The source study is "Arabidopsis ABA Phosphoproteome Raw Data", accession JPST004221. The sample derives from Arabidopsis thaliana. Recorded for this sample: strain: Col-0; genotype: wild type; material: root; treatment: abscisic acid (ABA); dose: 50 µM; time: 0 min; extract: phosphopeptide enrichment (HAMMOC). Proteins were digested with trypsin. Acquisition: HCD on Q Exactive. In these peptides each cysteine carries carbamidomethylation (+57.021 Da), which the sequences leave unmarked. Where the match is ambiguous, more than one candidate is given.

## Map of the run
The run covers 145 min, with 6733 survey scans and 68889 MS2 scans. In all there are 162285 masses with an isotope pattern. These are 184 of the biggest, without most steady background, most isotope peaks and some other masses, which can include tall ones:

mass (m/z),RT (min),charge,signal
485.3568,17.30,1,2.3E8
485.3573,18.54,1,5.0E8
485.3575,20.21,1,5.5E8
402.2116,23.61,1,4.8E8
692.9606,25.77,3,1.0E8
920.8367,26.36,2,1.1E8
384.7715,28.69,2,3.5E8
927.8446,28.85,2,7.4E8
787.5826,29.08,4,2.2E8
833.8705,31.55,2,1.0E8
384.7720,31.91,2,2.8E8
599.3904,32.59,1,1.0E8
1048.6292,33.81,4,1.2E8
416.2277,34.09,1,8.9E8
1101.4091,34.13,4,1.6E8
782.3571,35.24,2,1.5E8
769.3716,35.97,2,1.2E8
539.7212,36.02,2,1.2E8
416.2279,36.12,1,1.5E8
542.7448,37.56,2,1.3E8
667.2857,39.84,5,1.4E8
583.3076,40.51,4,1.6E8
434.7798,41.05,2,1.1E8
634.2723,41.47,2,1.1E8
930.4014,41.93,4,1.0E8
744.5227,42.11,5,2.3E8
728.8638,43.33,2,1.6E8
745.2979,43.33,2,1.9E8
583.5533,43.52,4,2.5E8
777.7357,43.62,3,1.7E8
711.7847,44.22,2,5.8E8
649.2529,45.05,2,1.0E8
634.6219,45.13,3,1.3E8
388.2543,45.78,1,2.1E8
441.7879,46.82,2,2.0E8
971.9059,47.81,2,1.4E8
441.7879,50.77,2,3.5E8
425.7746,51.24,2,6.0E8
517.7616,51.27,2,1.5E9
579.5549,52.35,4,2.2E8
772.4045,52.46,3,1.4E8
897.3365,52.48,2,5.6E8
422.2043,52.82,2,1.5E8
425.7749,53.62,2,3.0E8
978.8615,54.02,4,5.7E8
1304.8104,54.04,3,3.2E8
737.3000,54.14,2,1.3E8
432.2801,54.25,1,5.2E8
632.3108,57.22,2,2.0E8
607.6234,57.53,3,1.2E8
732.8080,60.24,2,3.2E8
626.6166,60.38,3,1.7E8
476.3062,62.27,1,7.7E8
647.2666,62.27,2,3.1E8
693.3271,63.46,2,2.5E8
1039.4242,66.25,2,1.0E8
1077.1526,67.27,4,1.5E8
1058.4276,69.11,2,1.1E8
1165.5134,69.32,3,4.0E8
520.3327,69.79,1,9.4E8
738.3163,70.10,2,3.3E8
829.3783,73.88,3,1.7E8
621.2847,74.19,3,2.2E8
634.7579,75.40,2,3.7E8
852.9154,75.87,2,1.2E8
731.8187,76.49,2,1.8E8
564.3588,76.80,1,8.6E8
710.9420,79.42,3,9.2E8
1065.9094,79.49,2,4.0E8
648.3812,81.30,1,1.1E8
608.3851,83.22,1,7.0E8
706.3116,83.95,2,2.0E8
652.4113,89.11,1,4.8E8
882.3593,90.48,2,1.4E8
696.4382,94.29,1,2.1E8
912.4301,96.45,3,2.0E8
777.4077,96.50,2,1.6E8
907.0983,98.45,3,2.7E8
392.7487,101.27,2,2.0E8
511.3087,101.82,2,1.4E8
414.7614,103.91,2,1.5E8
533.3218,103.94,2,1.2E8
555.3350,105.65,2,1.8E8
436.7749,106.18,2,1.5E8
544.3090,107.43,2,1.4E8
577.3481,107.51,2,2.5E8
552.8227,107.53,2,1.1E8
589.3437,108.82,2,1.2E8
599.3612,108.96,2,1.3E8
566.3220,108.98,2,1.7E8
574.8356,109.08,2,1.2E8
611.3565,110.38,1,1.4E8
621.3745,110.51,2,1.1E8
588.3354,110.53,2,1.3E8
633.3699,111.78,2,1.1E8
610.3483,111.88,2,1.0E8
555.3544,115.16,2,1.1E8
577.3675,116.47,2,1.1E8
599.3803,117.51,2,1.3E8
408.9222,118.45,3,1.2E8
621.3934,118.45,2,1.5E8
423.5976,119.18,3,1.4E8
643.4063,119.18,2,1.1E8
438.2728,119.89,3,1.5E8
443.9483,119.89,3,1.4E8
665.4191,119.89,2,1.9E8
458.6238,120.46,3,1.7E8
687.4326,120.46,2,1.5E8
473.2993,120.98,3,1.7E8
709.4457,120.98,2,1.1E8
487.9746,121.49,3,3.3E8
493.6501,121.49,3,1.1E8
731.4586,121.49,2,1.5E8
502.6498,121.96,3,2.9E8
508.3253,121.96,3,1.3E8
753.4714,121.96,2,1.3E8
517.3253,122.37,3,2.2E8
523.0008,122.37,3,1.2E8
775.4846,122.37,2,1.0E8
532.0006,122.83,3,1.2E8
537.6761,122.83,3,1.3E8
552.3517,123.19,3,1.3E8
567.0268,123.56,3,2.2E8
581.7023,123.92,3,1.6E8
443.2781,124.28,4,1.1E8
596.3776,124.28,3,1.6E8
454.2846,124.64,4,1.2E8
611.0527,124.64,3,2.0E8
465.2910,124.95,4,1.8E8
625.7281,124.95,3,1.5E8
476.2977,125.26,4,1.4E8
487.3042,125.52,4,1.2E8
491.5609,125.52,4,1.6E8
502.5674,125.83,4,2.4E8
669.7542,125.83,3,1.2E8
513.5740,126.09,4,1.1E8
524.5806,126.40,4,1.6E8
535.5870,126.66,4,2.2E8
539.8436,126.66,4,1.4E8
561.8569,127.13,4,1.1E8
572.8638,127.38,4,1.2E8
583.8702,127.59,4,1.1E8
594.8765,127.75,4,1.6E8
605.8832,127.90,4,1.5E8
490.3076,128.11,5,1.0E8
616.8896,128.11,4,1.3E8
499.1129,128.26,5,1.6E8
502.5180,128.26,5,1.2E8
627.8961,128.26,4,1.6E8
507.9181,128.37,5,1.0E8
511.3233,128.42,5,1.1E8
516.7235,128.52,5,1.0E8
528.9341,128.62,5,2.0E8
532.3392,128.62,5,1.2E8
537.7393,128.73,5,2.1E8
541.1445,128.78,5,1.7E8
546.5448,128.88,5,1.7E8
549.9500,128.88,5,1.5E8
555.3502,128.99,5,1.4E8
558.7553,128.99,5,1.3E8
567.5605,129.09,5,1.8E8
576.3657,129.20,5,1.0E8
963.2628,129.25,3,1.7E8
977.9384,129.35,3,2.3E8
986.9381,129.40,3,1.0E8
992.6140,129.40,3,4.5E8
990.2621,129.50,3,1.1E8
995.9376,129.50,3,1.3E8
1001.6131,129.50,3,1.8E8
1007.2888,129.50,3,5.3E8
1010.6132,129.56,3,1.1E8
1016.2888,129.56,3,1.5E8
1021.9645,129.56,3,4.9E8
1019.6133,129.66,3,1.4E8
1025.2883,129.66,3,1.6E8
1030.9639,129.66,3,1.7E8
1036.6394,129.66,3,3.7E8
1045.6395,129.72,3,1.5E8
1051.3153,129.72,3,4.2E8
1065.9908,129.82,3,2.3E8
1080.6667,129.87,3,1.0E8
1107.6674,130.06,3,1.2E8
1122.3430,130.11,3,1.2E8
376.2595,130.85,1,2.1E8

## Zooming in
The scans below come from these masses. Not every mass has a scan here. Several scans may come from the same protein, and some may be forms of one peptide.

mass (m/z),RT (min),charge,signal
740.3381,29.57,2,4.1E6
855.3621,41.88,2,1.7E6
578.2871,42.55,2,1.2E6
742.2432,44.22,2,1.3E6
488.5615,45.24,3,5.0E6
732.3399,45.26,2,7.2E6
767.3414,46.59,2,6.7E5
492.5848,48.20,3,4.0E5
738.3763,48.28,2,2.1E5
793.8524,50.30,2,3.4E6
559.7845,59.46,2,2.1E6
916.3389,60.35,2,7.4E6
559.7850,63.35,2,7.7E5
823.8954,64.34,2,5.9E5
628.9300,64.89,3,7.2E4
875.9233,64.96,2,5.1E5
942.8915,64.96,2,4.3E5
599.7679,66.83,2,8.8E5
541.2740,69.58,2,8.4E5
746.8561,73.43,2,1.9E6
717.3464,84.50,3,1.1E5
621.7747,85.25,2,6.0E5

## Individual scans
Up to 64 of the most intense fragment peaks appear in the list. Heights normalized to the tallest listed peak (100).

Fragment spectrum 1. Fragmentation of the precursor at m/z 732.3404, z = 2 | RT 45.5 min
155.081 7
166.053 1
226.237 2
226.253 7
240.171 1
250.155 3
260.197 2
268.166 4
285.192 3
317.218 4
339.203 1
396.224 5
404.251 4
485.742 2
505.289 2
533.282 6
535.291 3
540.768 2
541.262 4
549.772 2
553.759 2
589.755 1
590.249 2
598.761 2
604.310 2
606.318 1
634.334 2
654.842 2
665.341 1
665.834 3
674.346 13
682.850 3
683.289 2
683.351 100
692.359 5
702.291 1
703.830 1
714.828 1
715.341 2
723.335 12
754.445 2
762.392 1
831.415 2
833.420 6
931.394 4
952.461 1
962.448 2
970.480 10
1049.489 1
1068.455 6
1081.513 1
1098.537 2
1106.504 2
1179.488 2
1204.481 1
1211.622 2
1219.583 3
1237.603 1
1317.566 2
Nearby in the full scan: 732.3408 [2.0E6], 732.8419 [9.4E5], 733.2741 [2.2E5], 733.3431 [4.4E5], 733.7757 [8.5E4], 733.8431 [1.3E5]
Fragment annotation: y2 +LK = 260.197; y3 +G = 317.218; y4 +S = 404.251; y5 +M = 535.291; y6 +S[Phospho] = 702.291; y8 +TQ = 931.394; y9 +H = 1068.455; y10++ +Q = 598.761; y12++ +PL = 703.830; b2 +GP = 155.081; b3 +L = 268.166; b4 +Q = 396.224; b5 +H = 533.282; b6 +T = 634.334; b7 +Q = 762.392; b11 = 1204.481; b12 +L = 1317.566; y6-H3PO4 = 604.310; y8-H3PO4 = 833.420; y9-H3PO4 = 970.480; y9-H3PO4++ = 485.742; y10-H3PO4 = 1098.537; y10-NH3 = 1179.488; y10-H3PO4++ = 549.772; y10-H2O++ = 589.755; y10-NH3++ = 590.249; y11-H3PO4 = 1211.622; y11-H3PO4++ = 606.318; y12-H3PO4++ = 654.842; b3-H2O = 250.155; b8-H3PO4 = 831.415; b9-H3PO4 = 962.448; b10-H3PO4 = 1049.489; b11-H3PO4 = 1106.504; b11-H3PO4++ = 553.759; b12-H3PO4 = 1219.583; a3 = 240.171; a5 = 505.289; p-H3PO4++ = 683.351; p-H2O++ = 723.335; internal PLQ = 339.203
Hits: {"GPLQHTQS[Phospho]MSGLK": "99%"}
From: BZIP transcription factor, putative (DUF1664) (At1g24267, F4I978)

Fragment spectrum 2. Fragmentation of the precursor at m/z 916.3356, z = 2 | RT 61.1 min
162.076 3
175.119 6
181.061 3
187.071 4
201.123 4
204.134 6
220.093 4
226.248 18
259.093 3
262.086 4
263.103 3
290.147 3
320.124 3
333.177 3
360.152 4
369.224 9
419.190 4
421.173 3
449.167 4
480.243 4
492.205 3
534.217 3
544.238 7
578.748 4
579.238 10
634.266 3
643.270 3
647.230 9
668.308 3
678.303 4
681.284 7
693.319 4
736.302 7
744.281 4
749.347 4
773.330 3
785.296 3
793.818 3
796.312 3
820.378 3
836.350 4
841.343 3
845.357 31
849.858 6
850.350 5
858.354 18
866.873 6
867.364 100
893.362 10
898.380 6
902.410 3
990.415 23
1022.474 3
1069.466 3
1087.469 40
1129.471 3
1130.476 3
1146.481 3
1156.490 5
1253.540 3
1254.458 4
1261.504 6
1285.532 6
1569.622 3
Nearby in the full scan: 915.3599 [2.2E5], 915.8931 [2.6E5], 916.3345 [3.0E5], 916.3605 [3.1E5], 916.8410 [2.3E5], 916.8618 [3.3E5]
Fragment annotation: y1 +R = 175.119; y2 +D = 290.147; y3 +E = 419.190; y4 +D = 534.217; y5 +F = 681.284; y6 +D = 796.312; y7 +P = 893.362; y8 +P = 990.415; y9 +P = 1087.469; y9++ = 544.238; y10 +S[Phospho] = 1254.458; y13++ +GEE = 785.296; b2 +FD = 263.103; b3 +G = 320.124; b4 +E = 449.167; y9-H2O = 1069.466; y10-H3PO4 = 1156.490; y10-H3PO4++ = 578.748; y11-H3PO4 = 1285.532; y11-H3PO4++ = 643.270; y13-H3PO4++ = 736.302; y14-H3PO4++ = 793.818; b6-H3PO4 = 647.230; b7-H3PO4 = 744.281; b8-H3PO4 = 841.343; a4 = 421.173; internal GE = 187.071; internal EE = 259.093
Hits: {"FDGEES[Phospho]PPPDFDEDR": "99%"}
From: hypothetical protein (At5g53310, A0A178UGH0)

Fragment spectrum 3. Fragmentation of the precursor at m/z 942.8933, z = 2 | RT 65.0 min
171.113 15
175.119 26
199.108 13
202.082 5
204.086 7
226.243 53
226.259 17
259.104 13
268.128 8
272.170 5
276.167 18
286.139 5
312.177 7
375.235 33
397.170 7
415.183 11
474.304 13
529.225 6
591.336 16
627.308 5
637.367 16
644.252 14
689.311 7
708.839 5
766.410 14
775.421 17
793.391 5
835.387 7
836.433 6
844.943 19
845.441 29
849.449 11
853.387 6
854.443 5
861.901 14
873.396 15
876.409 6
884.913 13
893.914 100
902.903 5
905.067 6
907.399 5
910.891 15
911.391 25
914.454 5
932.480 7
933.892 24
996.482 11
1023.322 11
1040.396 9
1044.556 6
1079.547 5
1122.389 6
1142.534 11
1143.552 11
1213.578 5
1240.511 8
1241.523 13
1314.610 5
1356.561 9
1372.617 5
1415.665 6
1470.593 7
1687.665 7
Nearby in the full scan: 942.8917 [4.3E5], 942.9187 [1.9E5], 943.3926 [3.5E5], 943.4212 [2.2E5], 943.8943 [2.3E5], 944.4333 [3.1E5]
Fragment annotation: y1 +R = 175.119; y2 +T = 276.167; y3 +V = 375.235; y4 +V = 474.304; y5 +Y = 637.367; y6 +E = 766.410; y9 +FM[Oxidation]T[Phospho] = 1241.523; y10 +D = 1356.561; y11 +N = 1470.593; b2 +PT = 199.108; b3 +S = 286.139; b4 +E = 415.183; b5 +N = 529.225; b6 +D = 644.252; y7-H3PO4 = 849.449; y8-H3PO4 = 996.482; y9-H3PO4 = 1143.552; y11-H3PO4 = 1372.617; b3-H2O = 268.128; b4-H2O = 397.170; a2 = 171.113; p-CH4SO++ = 910.891; p-H2O++ = 933.892; p-CH4SO++ M+1 = 911.391
Hits: {"PTSENDFM[Oxidation]T[Phospho]EYVVTR": "99%"}
From: Mitogen-activated protein kinase 3 (MPK3, Q39023)

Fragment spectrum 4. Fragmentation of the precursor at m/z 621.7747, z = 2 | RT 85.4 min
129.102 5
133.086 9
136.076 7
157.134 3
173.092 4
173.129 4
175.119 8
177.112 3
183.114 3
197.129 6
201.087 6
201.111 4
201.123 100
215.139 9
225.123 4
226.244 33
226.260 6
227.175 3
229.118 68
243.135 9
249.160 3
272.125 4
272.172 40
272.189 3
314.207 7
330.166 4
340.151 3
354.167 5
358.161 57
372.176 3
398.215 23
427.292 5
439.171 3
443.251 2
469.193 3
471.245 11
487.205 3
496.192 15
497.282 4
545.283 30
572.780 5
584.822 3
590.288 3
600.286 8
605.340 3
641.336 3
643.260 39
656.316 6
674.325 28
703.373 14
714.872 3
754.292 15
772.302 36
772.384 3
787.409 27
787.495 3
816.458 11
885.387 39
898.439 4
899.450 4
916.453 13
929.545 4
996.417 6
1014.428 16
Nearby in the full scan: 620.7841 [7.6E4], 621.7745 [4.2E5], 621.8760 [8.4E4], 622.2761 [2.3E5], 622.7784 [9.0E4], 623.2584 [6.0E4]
Fragment annotation: y1 +R = 175.119; y2 +P = 272.172; y3 +S[Phospho] = 439.171; y4 +G = 496.192; y5 +F = 643.260; y6 +E = 772.302; y7 +L = 885.387; y8 +E = 1014.428; b2 +DL = 229.118; b3 +E = 358.161; b4 +L = 471.245; b5 +E = 600.286; y4-H3PO4 = 398.215; y5-H3PO4 = 545.283; y6-H3PO4 = 674.325; y6-H2O = 754.292; y7-H3PO4 = 787.409; y8-H3PO4 = 916.453; y8-H2O = 996.417; b3-H2O = 340.151; a2 = 201.123; a3 = 330.166; a4 = 443.251; p-H3PO4++ = 572.780; internal LE-CO = 215.139; internal LE-H2O = 225.123; internal LE = 243.135; internal ELE-H2O = 354.167; internal ELE = 372.176
Hits: {"DLELEFGS[Phospho]PR": "99%"}
From: Phytolongin Phyl2.1 (PHYL2.1, Q9STP2)

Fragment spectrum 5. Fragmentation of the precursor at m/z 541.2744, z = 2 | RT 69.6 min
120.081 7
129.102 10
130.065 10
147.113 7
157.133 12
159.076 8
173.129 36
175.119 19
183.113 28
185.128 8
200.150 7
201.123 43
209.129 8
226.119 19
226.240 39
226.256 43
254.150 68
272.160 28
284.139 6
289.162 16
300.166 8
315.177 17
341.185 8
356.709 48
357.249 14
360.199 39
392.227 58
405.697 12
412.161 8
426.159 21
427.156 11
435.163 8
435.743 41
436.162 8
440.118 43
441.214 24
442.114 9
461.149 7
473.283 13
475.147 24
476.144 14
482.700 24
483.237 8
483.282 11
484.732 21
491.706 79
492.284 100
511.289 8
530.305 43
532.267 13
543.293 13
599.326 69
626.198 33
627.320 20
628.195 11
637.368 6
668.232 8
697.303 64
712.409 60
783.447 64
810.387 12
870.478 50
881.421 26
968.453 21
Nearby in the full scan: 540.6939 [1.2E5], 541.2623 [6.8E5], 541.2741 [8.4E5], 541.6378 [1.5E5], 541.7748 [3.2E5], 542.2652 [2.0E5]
Fragment annotation: y1 +R = 175.119; y2 +N = 289.162; y3 +A = 360.199; y4 +L = 473.283; y5 +G = 530.305; y6 +S[Phospho] = 697.303; y7 +L = 810.387; y7++ = 405.697; y8 +A = 881.421; y8++ = 441.214; y9 +S = 968.453; y9++ = 484.732; b2 +LS = 201.123; b3 +A = 272.160; y6-H3PO4 = 599.326; y6-H3PO4++ = 300.166; y7-H3PO4 = 712.409; y7-H3PO4++ = 356.709; y8-H3PO4 = 783.447; y8-H3PO4++ = 392.227; y9-H3PO4 = 870.478; y9-H3PO4++ = 435.743; b2-H2O = 183.113; b3-H2O = 254.150; b6-H3PO4 = 511.289; a2 = 173.129; p-H3PO4++ = 492.284; p-H2O++ = 532.267; internal AL-CO = 157.133; internal SA = 159.076; internal AL = 185.128
Hits: {"LSALS[Phospho]GLANR": "99%"}
From: E3 ubiquitin ligase BIG BROTHER-related (BBR, Q9LT17)

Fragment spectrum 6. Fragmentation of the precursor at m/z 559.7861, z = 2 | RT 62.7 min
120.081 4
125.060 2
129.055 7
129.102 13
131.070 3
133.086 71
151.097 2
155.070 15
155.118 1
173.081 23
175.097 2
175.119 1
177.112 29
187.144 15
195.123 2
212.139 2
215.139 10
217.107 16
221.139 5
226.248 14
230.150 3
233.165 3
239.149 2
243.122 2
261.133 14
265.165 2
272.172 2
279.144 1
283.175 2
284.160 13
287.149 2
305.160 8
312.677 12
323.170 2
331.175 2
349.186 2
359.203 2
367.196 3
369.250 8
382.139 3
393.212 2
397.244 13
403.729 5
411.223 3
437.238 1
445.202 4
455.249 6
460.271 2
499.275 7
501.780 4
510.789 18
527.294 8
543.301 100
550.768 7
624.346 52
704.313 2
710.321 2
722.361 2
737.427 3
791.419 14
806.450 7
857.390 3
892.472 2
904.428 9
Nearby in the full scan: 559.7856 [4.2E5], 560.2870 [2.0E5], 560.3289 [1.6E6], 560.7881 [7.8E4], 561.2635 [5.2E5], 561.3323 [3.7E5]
Fragment annotation: y1 +R = 175.119; y2 +P = 272.172; y3 +S = 359.203; y5 +PA = 527.294; y6 +P = 624.346; y6++ = 312.677; y7 +L = 737.427; y8 +S[Phospho] = 904.428; b2 +TL = 215.139; b3 +S[Phospho] = 382.139; y8-H3PO4 = 806.450; y8-H3PO4++ = 403.729; y9-H3PO4++ = 460.271; b3-H3PO4 = 284.160; b4-H3PO4 = 397.244; a2 = 187.144
Hits: {"TLS[Phospho]LPPASPR": "99%"}
From: BZIP transcription factor, putative (DUF1664) (At1g24267, F4I978)

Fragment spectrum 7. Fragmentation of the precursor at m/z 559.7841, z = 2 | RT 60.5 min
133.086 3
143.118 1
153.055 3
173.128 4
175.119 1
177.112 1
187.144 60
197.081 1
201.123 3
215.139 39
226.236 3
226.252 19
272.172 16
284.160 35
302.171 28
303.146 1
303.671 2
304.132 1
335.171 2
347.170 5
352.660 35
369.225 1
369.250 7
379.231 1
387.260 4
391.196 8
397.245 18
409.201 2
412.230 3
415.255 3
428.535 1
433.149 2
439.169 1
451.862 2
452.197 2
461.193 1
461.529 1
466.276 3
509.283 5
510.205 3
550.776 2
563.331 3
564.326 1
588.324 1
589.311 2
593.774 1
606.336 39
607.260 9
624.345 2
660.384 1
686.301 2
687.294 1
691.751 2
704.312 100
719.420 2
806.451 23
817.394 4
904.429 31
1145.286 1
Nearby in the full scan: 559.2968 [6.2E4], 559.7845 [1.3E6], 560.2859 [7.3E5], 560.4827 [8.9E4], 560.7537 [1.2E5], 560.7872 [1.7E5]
Same precursor as scan 6, but 2 min earlier. A modification may sit on another residue here, which would move the fragments between the two sites. Shared peaks include that scan's b2, y1, y2 and y8.
Fragment annotation: y1 +R = 175.119; y2 +P = 272.172; y3 +S[Phospho] = 439.169; y4 +A = 510.205; y5 +P = 607.260; y5++ = 304.132; y6 +P = 704.312; y6++ = 352.660; y7 +L = 817.394; y7++ = 409.201; y8 +S = 904.429; b2 +TL = 215.139; b3 +S = 302.171; b4 +L = 415.255; y4-H3PO4 = 412.230; y5-H3PO4 = 509.283; y6-H3PO4 = 606.336; y6-H2O = 686.301; y6-H3PO4++ = 303.671; y7-H3PO4 = 719.420; y8-H3PO4 = 806.451; b3-H2O = 284.160; b4-H2O = 397.245; a2 = 187.144; a4 = 387.260; p-H2O++ = 550.776; internal LS-CO = 173.128; internal LS = 201.123; internal LPPA = 379.231; internal PPAS[Phospho] = 433.149
Hits: {"TLSLPPAS[Phospho]PR": "99%"}
From: BZIP transcription factor, putative (DUF1664) (At1g24267, F4I978)

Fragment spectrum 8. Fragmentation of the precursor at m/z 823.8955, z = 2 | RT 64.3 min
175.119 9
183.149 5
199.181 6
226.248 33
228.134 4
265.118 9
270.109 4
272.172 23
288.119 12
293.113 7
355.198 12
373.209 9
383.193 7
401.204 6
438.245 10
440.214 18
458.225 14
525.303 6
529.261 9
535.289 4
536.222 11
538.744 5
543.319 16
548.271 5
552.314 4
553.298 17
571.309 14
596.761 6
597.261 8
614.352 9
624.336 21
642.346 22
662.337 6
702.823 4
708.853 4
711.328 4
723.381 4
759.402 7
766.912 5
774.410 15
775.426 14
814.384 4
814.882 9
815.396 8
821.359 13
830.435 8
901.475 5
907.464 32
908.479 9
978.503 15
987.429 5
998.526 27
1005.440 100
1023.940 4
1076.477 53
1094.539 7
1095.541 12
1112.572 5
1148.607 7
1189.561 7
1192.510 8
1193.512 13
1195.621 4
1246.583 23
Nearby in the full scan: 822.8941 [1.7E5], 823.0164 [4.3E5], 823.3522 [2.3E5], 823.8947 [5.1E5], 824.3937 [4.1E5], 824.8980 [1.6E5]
Fragment annotation: y1 +R = 175.119; y2 +P = 272.172; y4 +PS[Phospho] = 536.222; y7 +PST = 821.359; y9 +PS = 1005.440; y10 +A = 1076.477; y10++ = 538.744; y11 +I = 1189.561; y12 +G = 1246.583; y14++ +GI = 708.853; b3 +ETG = 288.119; b4 +I = 401.204; b5 +G = 458.225; b6 +I = 571.309; b7 +A = 642.346; y4-H3PO4 = 438.245; y7-H3PO4 = 723.381; y9-H3PO4 = 907.464; y9-H2O = 987.429; y10-H3PO4 = 978.503; y12-H3PO4 = 1148.607; b3-H2O = 270.109; b4-H2O = 383.193; b5-H2O = 440.214; b6-H2O = 553.298; b7-H2O = 624.336; a4 = 373.209; a7 = 614.352; p-H2O++ = 814.882; internal GIG = 228.134
Hits: {"ETGIGIAPSPSTPS[Phospho]PR": "99%"}
From: hypothetical protein (At3g20260, A0A384LHL9)

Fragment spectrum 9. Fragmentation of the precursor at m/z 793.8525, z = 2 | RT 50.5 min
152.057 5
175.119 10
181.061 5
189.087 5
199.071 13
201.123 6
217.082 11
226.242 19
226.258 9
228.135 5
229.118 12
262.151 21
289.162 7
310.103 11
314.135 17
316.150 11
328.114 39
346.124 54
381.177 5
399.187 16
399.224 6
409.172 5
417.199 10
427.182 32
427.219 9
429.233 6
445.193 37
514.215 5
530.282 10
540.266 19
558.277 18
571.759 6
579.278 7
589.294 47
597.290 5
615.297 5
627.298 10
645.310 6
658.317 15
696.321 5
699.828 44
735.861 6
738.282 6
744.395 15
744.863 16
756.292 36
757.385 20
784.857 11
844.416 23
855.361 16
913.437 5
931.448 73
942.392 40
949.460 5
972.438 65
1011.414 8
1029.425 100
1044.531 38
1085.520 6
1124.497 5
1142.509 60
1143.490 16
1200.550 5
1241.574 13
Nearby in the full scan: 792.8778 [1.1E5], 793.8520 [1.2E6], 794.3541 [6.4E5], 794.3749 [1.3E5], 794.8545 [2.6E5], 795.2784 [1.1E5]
Fragment annotation: y1 +R = 175.119; y2 +S = 262.151; y5 +PTE = 589.294; y6 +S[Phospho] = 756.292; y7 +V = 855.361; y8 +S = 942.392; y9 +S = 1029.425; y10 +L = 1142.509; y10++ = 571.759; y11 +V = 1241.574; b2 +ES = 217.082; b3 +E = 346.124; b4 +V = 445.193; b5 +L = 558.277; b6 +S = 645.310; y6-H3PO4 = 658.317; y6-H2O = 738.282; y7-H3PO4 = 757.385; y8-H3PO4 = 844.416; y9-H3PO4 = 931.448; y9-H2O = 1011.414; y10-H3PO4 = 1044.531; y10-H2O = 1124.497; b2-H2O = 199.071; b3-H2O = 328.114; b4-H2O = 427.182; b5-H2O = 540.266; b6-H2O = 627.298; a2 = 189.087; a4 = 417.199; a5 = 530.282; p-H3PO4++ = 744.863; internal LS = 201.123; internal EV = 229.118; internal SEV = 316.150; internal SEVL = 429.233
Hits: {"ESEVLSSVS[Phospho]PTESR": "99%"}
From: Translocase of chloroplast 120, chloroplastic (TOC120, Q9LUS2)

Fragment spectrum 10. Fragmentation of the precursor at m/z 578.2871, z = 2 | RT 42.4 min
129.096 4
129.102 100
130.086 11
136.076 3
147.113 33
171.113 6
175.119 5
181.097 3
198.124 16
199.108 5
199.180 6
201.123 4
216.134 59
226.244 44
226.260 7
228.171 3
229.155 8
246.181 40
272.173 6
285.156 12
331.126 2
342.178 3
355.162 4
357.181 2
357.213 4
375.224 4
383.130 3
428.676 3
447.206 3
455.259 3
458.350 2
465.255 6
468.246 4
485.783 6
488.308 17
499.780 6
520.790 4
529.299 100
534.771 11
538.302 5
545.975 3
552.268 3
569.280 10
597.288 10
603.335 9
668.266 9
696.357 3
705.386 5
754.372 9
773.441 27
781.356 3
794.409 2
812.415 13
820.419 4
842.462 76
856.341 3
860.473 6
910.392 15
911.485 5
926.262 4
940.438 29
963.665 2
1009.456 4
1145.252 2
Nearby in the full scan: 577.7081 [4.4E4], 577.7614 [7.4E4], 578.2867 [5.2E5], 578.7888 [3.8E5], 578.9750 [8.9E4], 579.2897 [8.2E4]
Fragment annotation: y1 +K = 147.113; y2 +V = 246.181; y3 +E = 375.224; y4 +L = 488.308; y5 +D = 603.335; y7 +GL = 773.441; y8 +S[Phospho] = 940.438; y9++ +K = 534.771; b2 +SK = 216.134; b3 +S[Phospho] = 383.130; b6 +GLD = 668.266; b7 +L = 781.356; b8 +E = 910.392; b9 +V = 1009.456; y1-H2O = 129.102; y1-NH3 = 130.086; y2-H2O = 228.171; y2-NH3 = 229.155; y3-H2O = 357.213; y8-H3PO4 = 842.462; y9-H3PO4++ = 485.783; b2-H2O = 198.124; b2-NH3 = 199.108; b3-H3PO4 = 285.156; b4-H3PO4 = 342.178; b5-H3PO4 = 455.259; b8-H3PO4 = 812.415; b9-H3PO4 = 911.485; p-H3PO4++ = 529.299; p-H2O++ = 569.280; internal GL = 171.113
Hits: {"SKS[Phospho]GLDLEVK": "99%"}
From: Hyperosmolality-gated Ca2+ permeable channel 2.2 (OSCA2.2, Q94A87)

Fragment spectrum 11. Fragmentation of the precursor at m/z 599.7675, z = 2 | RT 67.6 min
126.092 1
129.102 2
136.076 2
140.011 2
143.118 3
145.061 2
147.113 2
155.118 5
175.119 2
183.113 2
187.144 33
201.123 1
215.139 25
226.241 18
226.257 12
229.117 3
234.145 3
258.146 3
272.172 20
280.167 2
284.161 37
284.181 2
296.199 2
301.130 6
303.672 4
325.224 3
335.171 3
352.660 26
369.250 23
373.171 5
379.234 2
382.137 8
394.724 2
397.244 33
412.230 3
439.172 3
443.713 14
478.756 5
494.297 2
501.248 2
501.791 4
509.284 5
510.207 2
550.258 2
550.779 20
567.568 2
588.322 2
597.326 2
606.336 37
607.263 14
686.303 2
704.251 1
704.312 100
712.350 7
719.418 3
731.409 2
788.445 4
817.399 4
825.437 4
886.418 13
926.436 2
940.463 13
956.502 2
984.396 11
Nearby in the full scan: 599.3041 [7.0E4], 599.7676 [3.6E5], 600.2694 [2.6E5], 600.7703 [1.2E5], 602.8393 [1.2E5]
Compared with scan 6, the neutral mass is about 79.96 Da heavier. Recurring here: scan 6's b2, b3, y1 and y2. Shifted by that mass, divided by the ion's charge: that scan's y3 to 439.172, y5 to 607.263, y6 to 704.312, y6++ to 352.660, y7 to 817.399.
Fragment annotation: y1 +R = 175.119; y2 +P = 272.172; y3 +S[Phospho] = 439.172; y4 +A = 510.207; y5 +P = 607.263; y6 +P = 704.312; y6++ = 352.660; y7 +L = 817.399; y8 +S[Phospho] = 984.396; b2 +TL = 215.139; b3 +S[Phospho] = 382.137; y4-H3PO4 = 412.230; y5-H3PO4 = 509.284; y6-H3PO4 = 606.336; y6-H2O = 686.303; y6-H3PO4++ = 303.672; y7-H3PO4 = 719.418; y8-H3PO4 = 886.418; y8-H3PO4++ = 443.713; b3-H3PO4 = 284.161; b4-H3PO4 = 397.244; b5-H3PO4 = 494.297; b9-H3PO4 = 926.436; a2 = 187.144; p-H3PO4++ = 550.779; internal LPPA = 379.234
Hits: {"TLS[Phospho]LPPAS[Phospho]PR": "99%"}
From: BZIP transcription factor, putative (DUF1664) (At1g24267, F4I978)

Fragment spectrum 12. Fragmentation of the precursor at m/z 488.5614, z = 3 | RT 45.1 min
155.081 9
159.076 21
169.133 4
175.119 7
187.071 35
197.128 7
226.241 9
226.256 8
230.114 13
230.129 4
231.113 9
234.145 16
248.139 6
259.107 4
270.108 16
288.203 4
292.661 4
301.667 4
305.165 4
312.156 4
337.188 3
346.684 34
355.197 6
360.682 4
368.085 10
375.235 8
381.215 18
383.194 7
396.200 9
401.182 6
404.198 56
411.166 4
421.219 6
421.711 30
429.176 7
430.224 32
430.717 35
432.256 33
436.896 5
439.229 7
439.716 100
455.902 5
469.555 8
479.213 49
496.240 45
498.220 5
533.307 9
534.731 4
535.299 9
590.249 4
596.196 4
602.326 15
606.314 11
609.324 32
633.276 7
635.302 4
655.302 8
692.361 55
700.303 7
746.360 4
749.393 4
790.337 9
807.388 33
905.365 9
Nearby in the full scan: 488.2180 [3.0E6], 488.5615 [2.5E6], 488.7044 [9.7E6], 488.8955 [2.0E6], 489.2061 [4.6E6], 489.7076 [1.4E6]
Fragment annotation: y5 = 535.299; y9++ = 534.731; y11++ +LQ = 655.302; y12+++ +P = 469.555; b2 +GP = 155.081; y10-NH3++ = 590.249; y11-H3PO4++ = 606.314; p-H3PO4+++ = 455.902
Hits: {"GPLQHTQS[Phospho]MSGLK": "75%", "GPLQHT[Phospho]QSMSGLK": "10%"}
Localization is not certain.
From: BZIP transcription factor, putative (DUF1664) (At1g24267, F4I978)

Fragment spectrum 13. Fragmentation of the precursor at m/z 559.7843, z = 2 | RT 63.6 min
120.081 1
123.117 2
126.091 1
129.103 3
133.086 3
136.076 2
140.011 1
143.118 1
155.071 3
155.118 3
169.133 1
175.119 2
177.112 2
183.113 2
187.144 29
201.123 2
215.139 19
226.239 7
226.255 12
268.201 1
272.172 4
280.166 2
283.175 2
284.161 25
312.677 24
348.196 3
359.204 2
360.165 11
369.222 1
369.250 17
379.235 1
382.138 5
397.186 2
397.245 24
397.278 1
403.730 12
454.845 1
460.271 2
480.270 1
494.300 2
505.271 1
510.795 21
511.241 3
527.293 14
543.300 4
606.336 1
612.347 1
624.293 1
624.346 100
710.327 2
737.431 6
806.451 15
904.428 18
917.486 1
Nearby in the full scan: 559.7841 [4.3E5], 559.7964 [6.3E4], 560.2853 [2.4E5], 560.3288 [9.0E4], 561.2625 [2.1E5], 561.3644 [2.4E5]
Same precursor as scan 7, but 3 min later. A modification may sit on another residue here, which would move the fragments between the two sites. Recurring here: scan 7's b2, y1, y2 and y8.
Fragment annotation: y1 +R = 175.119; y2 +P = 272.172; y3 +S = 359.204; y5 +PA = 527.293; y6 +P = 624.346; y6++ = 312.677; y7 +L = 737.431; y7++ = 369.222; y8 +S[Phospho] = 904.428; b2 +TL = 215.139; b3 +S[Phospho] = 382.138; y6-H2O = 606.336; y8-H3PO4 = 806.451; y8-H3PO4++ = 403.730; y9-H3PO4++ = 460.271; b3-H3PO4 = 284.161; b4-H3PO4 = 397.245; b5-H3PO4 = 494.300; a2 = 187.144; p-H3PO4++ = 510.795; internal LPPA = 379.235
Hits: {"TLS[Phospho]LPPASPR": "99%"}
From: BZIP transcription factor, putative (DUF1664) (At1g24267, F4I978)

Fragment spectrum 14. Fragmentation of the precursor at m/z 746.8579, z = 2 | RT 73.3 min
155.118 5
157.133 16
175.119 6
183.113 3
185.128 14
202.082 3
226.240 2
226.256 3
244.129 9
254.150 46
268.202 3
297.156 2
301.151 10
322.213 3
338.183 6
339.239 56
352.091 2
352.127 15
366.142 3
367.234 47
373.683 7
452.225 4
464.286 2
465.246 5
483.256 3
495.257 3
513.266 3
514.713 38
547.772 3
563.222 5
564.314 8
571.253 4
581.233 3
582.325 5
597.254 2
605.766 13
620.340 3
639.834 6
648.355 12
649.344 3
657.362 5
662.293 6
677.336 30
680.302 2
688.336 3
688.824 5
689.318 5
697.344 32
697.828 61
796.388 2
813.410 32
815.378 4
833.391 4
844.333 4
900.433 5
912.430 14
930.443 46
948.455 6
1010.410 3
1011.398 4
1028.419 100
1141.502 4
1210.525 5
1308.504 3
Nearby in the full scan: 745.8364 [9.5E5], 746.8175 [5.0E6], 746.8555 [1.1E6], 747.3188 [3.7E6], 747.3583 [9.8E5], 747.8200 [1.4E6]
Fragment annotation: y2 +PQ = 244.129; y3 +G = 301.151; y8 = 813.410; b3 +S[Phospho]VV = 366.142; b5 +NT = 581.233; b6 +V = 680.302; y8-NH3 = 796.388; b5-H3PO4 = 483.256; b5-H2O = 563.222; b6-H3PO4 = 582.325; b6-H2O = 662.293
Hits: {"S[Phospho]VVNTVPTNSIGPQ": "65%", "SVVNT[Phospho]VPTNSIGPQ": "25%"}
Localization is not certain.
From: BZIP transcription factor, putative (DUF1664) (At1g24267, F4I978)

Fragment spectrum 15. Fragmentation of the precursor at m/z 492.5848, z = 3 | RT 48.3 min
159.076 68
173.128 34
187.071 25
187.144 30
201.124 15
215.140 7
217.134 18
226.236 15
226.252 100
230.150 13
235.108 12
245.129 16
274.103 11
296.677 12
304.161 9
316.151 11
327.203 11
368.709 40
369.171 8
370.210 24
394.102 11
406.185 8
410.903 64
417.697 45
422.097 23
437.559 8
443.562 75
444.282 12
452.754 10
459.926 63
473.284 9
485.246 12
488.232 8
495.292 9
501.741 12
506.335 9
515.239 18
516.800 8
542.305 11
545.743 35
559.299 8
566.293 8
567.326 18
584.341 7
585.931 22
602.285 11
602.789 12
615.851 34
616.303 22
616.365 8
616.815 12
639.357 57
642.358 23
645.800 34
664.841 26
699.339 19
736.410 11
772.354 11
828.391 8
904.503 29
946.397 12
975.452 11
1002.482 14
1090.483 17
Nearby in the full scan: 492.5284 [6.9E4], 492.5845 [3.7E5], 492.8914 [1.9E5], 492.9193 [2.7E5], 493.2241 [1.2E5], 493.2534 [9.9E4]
Fragment annotation: y4 = 473.284; y6++ +PS[Phospho] = 369.171; y7++ +P = 417.697; y9 +PA = 1002.482; y9++ = 501.741; y12++ +PTK = 664.841; y12+++ = 443.562; b2 +FP = 245.129; b6 = 642.358; b7++ +P = 370.210; y5-H3PO4 = 542.305; y6-H3PO4 = 639.357; y7-H3PO4 = 736.410; y7-H3PO4++ = 368.709; y9-H3PO4 = 904.503; y9-H3PO4++ = 452.754; y10-H3PO4++ = 516.800; y11-H3PO4++ = 567.326; y12-H3PO4++ = 615.851; a2 = 217.134; p-H3PO4+++ = 459.926; internal PTK = 327.203; internal PTKPA = 495.292
Hits: {"FPTKPAPPS[Phospho]QAVR": "99%"}
From: RGG repeats nuclear RNA binding protein C (RGGC, Q9LVT8)

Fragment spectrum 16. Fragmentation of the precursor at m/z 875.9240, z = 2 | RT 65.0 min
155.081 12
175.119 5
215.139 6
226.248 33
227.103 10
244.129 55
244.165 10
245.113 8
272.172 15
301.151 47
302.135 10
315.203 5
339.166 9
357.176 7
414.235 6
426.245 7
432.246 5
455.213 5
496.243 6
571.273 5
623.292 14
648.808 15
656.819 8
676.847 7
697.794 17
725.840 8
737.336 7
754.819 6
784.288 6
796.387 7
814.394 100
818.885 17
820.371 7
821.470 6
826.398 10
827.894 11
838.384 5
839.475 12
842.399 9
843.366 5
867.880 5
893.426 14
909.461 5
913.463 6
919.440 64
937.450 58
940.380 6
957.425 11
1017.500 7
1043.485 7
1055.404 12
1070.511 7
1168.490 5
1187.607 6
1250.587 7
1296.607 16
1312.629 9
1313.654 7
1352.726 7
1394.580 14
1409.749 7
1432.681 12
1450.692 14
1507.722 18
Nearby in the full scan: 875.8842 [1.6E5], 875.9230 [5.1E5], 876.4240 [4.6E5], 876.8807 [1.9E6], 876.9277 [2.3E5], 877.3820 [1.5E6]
Fragment annotation: y2 +PQ = 244.129; y3 +G = 301.151; y4 +I = 414.235; y8 = 814.394; y9 +V = 913.463; b5 = 623.292; b6 +N = 737.336; b7 +T = 838.384; b8 +V = 937.450; b11 +PTN[Deamidated] = 1250.587; b13 +SI = 1450.692; b14 +G = 1507.722; y2-NH3 = 227.103; y8-H2O = 796.387; b4-H3PO4 = 426.245; b7-H2O = 820.371; b8-H3PO4 = 839.475; b8-H2O = 919.440; b13-H3PO4 = 1352.726; b13-H2O = 1432.681; b14-H3PO4 = 1409.749; a8 = 909.461; internal GP = 155.081; internal PTN[Deamidated]SIG = 571.273
Hits: {"T[Phospho]RSVVNTVPTN[Deamidated]SIGPQ": "90%"}
From: BZIP transcription factor, putative (DUF1664) (At1g24267, F4I978)

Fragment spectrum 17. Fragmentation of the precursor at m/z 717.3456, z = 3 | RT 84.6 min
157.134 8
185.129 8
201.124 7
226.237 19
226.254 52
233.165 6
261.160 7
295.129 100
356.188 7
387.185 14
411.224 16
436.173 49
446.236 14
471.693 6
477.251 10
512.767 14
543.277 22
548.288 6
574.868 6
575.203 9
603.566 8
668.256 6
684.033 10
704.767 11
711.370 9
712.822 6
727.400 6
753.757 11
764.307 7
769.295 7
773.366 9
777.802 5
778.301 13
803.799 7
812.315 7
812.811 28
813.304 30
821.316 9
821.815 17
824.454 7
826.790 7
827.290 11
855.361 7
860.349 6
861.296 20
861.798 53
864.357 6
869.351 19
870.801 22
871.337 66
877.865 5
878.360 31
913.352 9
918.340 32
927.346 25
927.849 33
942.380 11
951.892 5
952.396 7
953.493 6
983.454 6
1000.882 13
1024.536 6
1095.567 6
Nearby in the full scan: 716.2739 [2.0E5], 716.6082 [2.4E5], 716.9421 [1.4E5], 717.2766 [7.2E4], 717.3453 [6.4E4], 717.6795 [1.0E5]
Fragment annotation: y4 = 446.236; y7 +PM[Oxidation]T[Phospho] = 871.337; y7++ = 436.173; y8 +A = 942.380; y8++ = 471.693; y19++ = 983.454; b2 +AL = 185.129; b8 = 727.400; b9 +P = 824.454; y7-H3PO4 = 773.366; y7-H3PO4++ = 387.185; a2 = 157.134; internal PALE = 411.224; internal PSTSAV = 543.277
Hits: {"ALPSTSAVPALEAAPM[Oxidation]T[Phospho]PSSR": "85%"}
From: BZIP transcription factor, putative (DUF1664) (At1g24267, F4I978)

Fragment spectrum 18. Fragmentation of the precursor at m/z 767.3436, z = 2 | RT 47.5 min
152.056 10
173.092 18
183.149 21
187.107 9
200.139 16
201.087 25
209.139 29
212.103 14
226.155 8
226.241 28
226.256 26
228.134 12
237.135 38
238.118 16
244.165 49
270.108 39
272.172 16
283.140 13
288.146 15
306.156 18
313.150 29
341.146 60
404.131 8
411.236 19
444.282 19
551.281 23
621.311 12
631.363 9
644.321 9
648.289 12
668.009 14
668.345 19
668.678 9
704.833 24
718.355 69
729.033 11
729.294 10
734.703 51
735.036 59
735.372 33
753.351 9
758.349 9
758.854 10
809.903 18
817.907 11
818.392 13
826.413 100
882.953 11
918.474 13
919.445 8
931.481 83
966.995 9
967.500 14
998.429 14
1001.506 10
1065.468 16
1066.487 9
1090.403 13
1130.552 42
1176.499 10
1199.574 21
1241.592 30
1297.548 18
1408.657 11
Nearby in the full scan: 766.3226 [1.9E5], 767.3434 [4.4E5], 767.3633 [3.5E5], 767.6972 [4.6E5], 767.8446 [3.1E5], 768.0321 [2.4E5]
Fragment annotation: y4 = 444.282; y6 +CN = 718.355; y8 +LS = 918.474; y10 +PD = 1130.552; y11 +S[Phospho] = 1297.548; b2 +HV = 237.135; b3 +S[Phospho] = 404.131; b6 +PDL = 729.294; b9 +SCN = 1090.403; y11-H3PO4 = 1199.574; b3-H3PO4 = 306.156; a2 = 209.139
Hits: {"HVS[Phospho]PDLSCNPSLK": "99%"}
From: Hyperosmolality-gated Ca2+ permeable channel 2.2 (OSCA2.2, Q94A87)

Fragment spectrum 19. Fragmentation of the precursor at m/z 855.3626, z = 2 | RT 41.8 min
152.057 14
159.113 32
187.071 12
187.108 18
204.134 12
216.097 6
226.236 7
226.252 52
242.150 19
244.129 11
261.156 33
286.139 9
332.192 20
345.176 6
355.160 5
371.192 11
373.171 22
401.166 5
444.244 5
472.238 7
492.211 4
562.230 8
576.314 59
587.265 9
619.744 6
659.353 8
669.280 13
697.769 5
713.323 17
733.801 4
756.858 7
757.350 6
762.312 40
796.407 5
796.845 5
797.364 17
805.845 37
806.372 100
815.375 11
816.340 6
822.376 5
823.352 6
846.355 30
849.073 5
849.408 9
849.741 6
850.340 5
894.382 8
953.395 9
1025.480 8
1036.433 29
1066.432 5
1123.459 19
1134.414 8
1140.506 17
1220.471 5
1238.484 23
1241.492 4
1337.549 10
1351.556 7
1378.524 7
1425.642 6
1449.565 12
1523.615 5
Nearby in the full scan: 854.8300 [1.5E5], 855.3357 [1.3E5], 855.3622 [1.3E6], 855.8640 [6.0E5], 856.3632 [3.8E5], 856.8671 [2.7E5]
Fragment annotation: y2 +GK = 204.134; y3 +G = 261.156; y4 +A = 332.192; y6 +PF = 576.314; y8 +HT[Phospho] = 894.382; y10 +GD = 1066.432; y11 +G = 1123.459; y11++ = 562.230; y12 +D = 1238.484; y12++ = 619.744; y13 +V = 1337.549; y13++ = 669.280; y14++ +E = 733.801; y15 +G = 1523.615; y15++ = 762.312; b2 +SV = 187.108; b3 +G = 244.129; b4 +E = 373.171; b5 +V = 472.238; b6 +D = 587.265; b9 +GGD = 816.340; b10 +H = 953.395; b11 +T[Phospho] = 1134.414; b13 +PF = 1378.524; b14 +A = 1449.565; y7-H3PO4 = 659.353; y8-H3PO4 = 796.407; y11-H3PO4 = 1025.480; y12-H3PO4 = 1140.506; y12-H2O = 1220.471; y15-H3PO4 = 1425.642; y15-H3PO4++ = 713.323; b4-H2O = 355.160; b11-H3PO4 = 1036.433; a2 = 159.113; a4 = 345.176; a5 = 444.244; p-H3PO4++ = 806.372; p-H2O++ = 846.355; internal GE = 187.071; internal VGE = 286.139; internal GEVD = 401.166
Hits: {"SVGEVDGGDHT[Phospho]PFAGGK": "99%"}
From: hypothetical protein (At5g53310, A0A178UGH0)

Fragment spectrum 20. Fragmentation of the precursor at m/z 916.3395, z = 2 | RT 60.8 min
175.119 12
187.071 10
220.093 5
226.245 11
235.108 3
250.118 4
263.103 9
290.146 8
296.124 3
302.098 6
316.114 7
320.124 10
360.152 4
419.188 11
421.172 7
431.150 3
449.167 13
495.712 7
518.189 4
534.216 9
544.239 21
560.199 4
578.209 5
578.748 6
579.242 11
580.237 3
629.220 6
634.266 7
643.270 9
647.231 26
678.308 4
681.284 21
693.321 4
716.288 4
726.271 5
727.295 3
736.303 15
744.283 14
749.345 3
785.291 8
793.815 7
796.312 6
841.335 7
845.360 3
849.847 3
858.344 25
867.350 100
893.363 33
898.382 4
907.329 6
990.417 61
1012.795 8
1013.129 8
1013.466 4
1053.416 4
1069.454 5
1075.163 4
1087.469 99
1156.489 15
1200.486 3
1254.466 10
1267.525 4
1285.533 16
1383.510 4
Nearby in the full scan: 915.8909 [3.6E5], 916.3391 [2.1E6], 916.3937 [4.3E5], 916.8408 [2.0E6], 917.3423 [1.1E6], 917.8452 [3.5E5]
The same precursor as scan 2 and at about the same time. The peaks in common include scan 2's y5, y6, y7, y8, y9, y9++, y10 and y13++.
Fragment annotation: y1 +R = 175.119; y2 +D = 290.146; y3 +E = 419.188; y4 +D = 534.216; y5 +F = 681.284; y6 +D = 796.312; y7 +P = 893.363; y8 +P = 990.417; y8++ = 495.712; y9 +P = 1087.469; y9++ = 544.239; y10 +S[Phospho] = 1254.466; y11 +E = 1383.510; y13++ +GE = 785.291; b2 +FD = 263.103; b3 +G = 320.124; b4 +E = 449.167; b5 +E = 578.209; y9-H2O = 1069.454; y10-H3PO4 = 1156.489; y10-H3PO4++ = 578.748; y11-H3PO4 = 1285.533; y11-H3PO4++ = 643.270; y13-H3PO4++ = 736.303; y14-H3PO4++ = 793.815; b5-H2O = 560.199; b6-H3PO4 = 647.231; b7-H3PO4 = 744.283; b8-H3PO4 = 841.335; b10-H3PO4 = 1053.416; b11-H3PO4 = 1200.486; a2 = 235.108; a4 = 421.172; p-H3PO4++ = 867.350; p-H2O++ = 907.329; internal GE = 187.071; internal DGE = 302.098; internal GEE = 316.114; internal PDF = 360.152
Hits: {"FDGEES[Phospho]PPPDFDEDR": "99%"}
From: hypothetical protein (At5g53310, A0A178UGH0)

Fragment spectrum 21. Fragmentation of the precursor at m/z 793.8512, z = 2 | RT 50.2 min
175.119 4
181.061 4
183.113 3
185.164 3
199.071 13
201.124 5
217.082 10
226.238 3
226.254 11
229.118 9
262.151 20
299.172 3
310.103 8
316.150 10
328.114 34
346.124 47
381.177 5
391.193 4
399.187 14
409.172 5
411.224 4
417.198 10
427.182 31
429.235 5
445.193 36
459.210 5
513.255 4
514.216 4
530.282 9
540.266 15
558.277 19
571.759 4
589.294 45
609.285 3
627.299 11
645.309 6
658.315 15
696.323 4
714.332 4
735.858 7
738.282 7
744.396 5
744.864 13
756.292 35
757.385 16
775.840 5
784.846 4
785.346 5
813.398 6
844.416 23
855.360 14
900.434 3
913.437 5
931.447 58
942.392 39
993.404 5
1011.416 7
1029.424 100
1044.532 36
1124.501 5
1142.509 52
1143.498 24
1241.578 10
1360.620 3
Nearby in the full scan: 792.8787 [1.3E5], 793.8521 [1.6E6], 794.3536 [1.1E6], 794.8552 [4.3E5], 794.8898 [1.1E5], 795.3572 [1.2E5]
Same precursor as scan 9 and at about the same time. The peaks in common include scan 9's y5, y6, y7, y8, y9, y10, y10++ and y11.
Fragment annotation: y1 +R = 175.119; y2 +S = 262.151; y3 +E = 391.193; y5 +PT = 589.294; y6 +S[Phospho] = 756.292; y7 +V = 855.360; y8 +S = 942.392; y9 +S = 1029.424; y10 +L = 1142.509; y10++ = 571.759; y11 +V = 1241.578; b2 +ES = 217.082; b3 +E = 346.124; b4 +V = 445.193; b5 +L = 558.277; b6 +S = 645.309; y6-H3PO4 = 658.315; y6-H2O = 738.282; y7-H3PO4 = 757.385; y8-H3PO4 = 844.416; y9-H3PO4 = 931.447; y9-H2O = 1011.416; y10-H3PO4 = 1044.532; y10-H2O = 1124.501; b2-H2O = 199.071; b3-H2O = 328.114; b4-H2O = 427.182; b5-H2O = 540.266; b6-H2O = 627.299; b7-H2O = 714.332; b8-H2O = 813.398; b9-H3PO4 = 900.434; a4 = 417.198; a5 = 530.282; p-H3PO4++ = 744.864; p-H2O++ = 784.846; internal LS-H2O = 183.113; internal LS = 201.124; internal EV = 229.118; internal SEV = 316.150; internal SEVL = 429.235; p-H2O++ M+1 = 785.346
Hits: {"ESEVLSSVS[Phospho]PTESR": "99%"}
From: Translocase of chloroplast 120, chloroplastic (TOC120, Q9LUS2)

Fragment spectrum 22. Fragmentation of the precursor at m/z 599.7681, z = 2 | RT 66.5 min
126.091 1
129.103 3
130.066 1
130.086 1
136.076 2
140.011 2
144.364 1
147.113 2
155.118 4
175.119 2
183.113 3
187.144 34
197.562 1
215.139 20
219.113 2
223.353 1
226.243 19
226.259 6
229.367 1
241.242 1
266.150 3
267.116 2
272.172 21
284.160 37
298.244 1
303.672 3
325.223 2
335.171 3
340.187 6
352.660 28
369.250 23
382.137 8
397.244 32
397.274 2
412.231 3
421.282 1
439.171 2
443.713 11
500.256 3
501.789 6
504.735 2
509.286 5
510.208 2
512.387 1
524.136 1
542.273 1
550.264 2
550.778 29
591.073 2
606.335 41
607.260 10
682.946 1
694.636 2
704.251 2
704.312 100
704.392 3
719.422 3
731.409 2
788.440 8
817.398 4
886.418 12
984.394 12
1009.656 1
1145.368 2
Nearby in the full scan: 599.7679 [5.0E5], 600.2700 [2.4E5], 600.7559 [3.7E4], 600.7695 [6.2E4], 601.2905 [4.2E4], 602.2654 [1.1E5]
Same precursor as scan 11. Shared peaks include that scan's y2, y3, y4, y5, y6, y6++, y7 and y8.
Fragment annotation: y1 +R = 175.119; y2 +P = 272.172; y3 +S[Phospho] = 439.171; y4 +A = 510.208; y5 +P = 607.260; y6 +P = 704.312; y6++ = 352.660; y7 +L = 817.398; y8 +S[Phospho] = 984.394; b2 +TL = 215.139; b3 +S[Phospho] = 382.137; y4-H3PO4 = 412.231; y5-H3PO4 = 509.286; y6-H3PO4 = 606.335; y6-H3PO4++ = 303.672; y7-H3PO4 = 719.422; y8-H3PO4 = 886.418; y8-H3PO4++ = 443.713; y9-H3PO4++ = 500.256; b3-H3PO4 = 284.160; b4-H3PO4 = 397.244; a2 = 187.144; p-H3PO4++ = 550.778; internal PPA = 266.150
Hits: {"TLS[Phospho]LPPAS[Phospho]PR": "99%"}
From: BZIP transcription factor, putative (DUF1664) (At1g24267, F4I978)

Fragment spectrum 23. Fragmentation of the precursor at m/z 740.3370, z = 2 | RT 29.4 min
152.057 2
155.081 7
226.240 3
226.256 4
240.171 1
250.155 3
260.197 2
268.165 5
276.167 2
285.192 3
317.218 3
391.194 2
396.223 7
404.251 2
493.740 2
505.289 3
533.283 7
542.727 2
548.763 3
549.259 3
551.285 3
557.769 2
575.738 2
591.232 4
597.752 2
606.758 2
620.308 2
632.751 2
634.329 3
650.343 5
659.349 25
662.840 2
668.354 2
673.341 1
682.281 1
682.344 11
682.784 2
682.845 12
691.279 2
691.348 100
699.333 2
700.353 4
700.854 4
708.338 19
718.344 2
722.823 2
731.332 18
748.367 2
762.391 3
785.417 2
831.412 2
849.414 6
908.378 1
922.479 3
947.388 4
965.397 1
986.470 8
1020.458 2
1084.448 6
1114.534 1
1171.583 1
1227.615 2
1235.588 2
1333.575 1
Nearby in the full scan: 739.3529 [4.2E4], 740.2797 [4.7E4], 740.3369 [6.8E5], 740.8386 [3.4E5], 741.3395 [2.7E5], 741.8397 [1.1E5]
Relative to scan 1, this peptide measures about 15.99 Da heavier. Shared peaks include scan 1's b3, b4, b5, b6, b7, y2, y3 and y4. Moved by the same mass, divided by the ion's charge: scan 1's y5 to 551.285, y8 to 947.388, y9 to 1084.448, y10++ to 606.758.
Fragment annotation: y2 +LK = 260.197; y3 +G = 317.218; y4 +S = 404.251; y5 +M[Oxidation] = 551.285; y8 +TQS[Phospho] = 947.388; y9 +H = 1084.448; y9++ = 542.727; y10++ +Q = 606.758; b2 +GP = 155.081; b3 +L = 268.165; b4 +Q = 396.223; b5 +H = 533.283; b6 +T = 634.329; b7 +Q = 762.391; y6-H3PO4 = 620.308; y7-H3PO4 = 748.367; y8-H3PO4 = 849.414; y9-H3PO4 = 986.470; y9-H3PO4++ = 493.740; y10-H3PO4 = 1114.534; y10-H3PO4++ = 557.769; y10-H2O++ = 597.752; y11-H3PO4 = 1227.615; y12-H3PO4++ = 662.840; b3-H2O = 250.155; b8-H3PO4 = 831.412; b12-H3PO4 = 1235.588; a3 = 240.171; a5 = 505.289; p-H3PO4++ = 691.348; p-CH4SO++ = 708.338; p-H2O++ = 731.332
Hits: {"GPLQHTQS[Phospho]M[Oxidation]SGLK": "99%"}
From: BZIP transcription factor, putative (DUF1664) (At1g24267, F4I978)

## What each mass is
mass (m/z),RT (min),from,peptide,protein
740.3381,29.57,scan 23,GPLQHTQS[Phospho]M[Oxidation]SGLK,"BZIP transcription factor, putative (DUF1664) (F4I978)"
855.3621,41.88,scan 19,SVGEVDGGDHT[Phospho]PFAGGK,hypothetical protein (A0A178UGH0)
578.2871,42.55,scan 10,SKS[Phospho]GLDLEVK,OSCA2.2
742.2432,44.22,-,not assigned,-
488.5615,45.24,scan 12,GPLQHTQS[Phospho]MSGLK (site uncertain),"BZIP transcription factor, putative (DUF1664) (F4I978)"
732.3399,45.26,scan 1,GPLQHTQS[Phospho]MSGLK,"BZIP transcription factor, putative (DUF1664) (F4I978)"
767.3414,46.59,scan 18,HVS[Phospho]PDLSCNPSLK,OSCA2.2
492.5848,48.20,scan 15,FPTKPAPPS[Phospho]QAVR,RGGC
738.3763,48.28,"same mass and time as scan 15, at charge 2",FPTKPAPPS[Phospho]QAVR,RGGC
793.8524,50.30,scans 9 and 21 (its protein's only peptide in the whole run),ESEVLSSVS[Phospho]PTESR,TOC120 (rests on one peptide)
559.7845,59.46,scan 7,TLSLPPAS[Phospho]PR,"BZIP transcription factor, putative (DUF1664) (F4I978)"
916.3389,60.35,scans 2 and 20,FDGEES[Phospho]PPPDFDEDR,hypothetical protein (A0A178UGH0)
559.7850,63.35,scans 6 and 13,TLS[Phospho]LPPASPR,"BZIP transcription factor, putative (DUF1664) (F4I978)"
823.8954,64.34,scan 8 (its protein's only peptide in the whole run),ETGIGIAPSPSTPS[Phospho]PR,hypothetical protein (A0A384LHL9) (rests on one peptide)
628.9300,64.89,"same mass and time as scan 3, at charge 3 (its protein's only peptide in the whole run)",PTSENDFM[Oxidation]T[Phospho]EYVVTR,MPK3 (rests on one peptide)
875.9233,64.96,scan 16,T[Phospho]RSVVNTVPTN[Deamidated]SIGPQ,"BZIP transcription factor, putative (DUF1664) (F4I978)"
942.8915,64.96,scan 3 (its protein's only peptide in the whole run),PTSENDFM[Oxidation]T[Phospho]EYVVTR,MPK3 (rests on one peptide)
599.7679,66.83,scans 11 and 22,TLS[Phospho]LPPAS[Phospho]PR,"BZIP transcription factor, putative (DUF1664) (F4I978)"
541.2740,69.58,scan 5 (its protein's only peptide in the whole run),LSALS[Phospho]GLANR,BBR (rests on one peptide)
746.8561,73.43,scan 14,S[Phospho]VVNTVPTNSIGPQ (site uncertain),"BZIP transcription factor, putative (DUF1664) (F4I978)"
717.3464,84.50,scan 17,ALPSTSAVPALEAAPM[Oxidation]T[Phospho]PSSR,"BZIP transcription factor, putative (DUF1664) (F4I978)"
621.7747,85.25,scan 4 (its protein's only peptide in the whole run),DLELEFGS[Phospho]PR,PHYL2.1 (rests on one peptide)

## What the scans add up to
- Scans 1, 6, 7, 11, 12, 13, 14, 16, 17, 22 and 23: 5 peptides of BZIP transcription factor, putative (DUF1664) (At1g24267, F4I978). These scans cover residues 239-269, 285-297 and 329-344 of its 344 residues.
- Scans 2, 19 and 20: 2 peptides of hypothetical protein (At5g53310, A0A178UGH0). These scans cover residues 12-43 of its 210 residues.
- Scans 10 and 18: 2 peptides of Hyperosmolality-gated Ca2+ permeable channel 2.2 (OSCA2.2, Q94A87). These scans cover residues 246-258 and 732-741 of its 762 residues.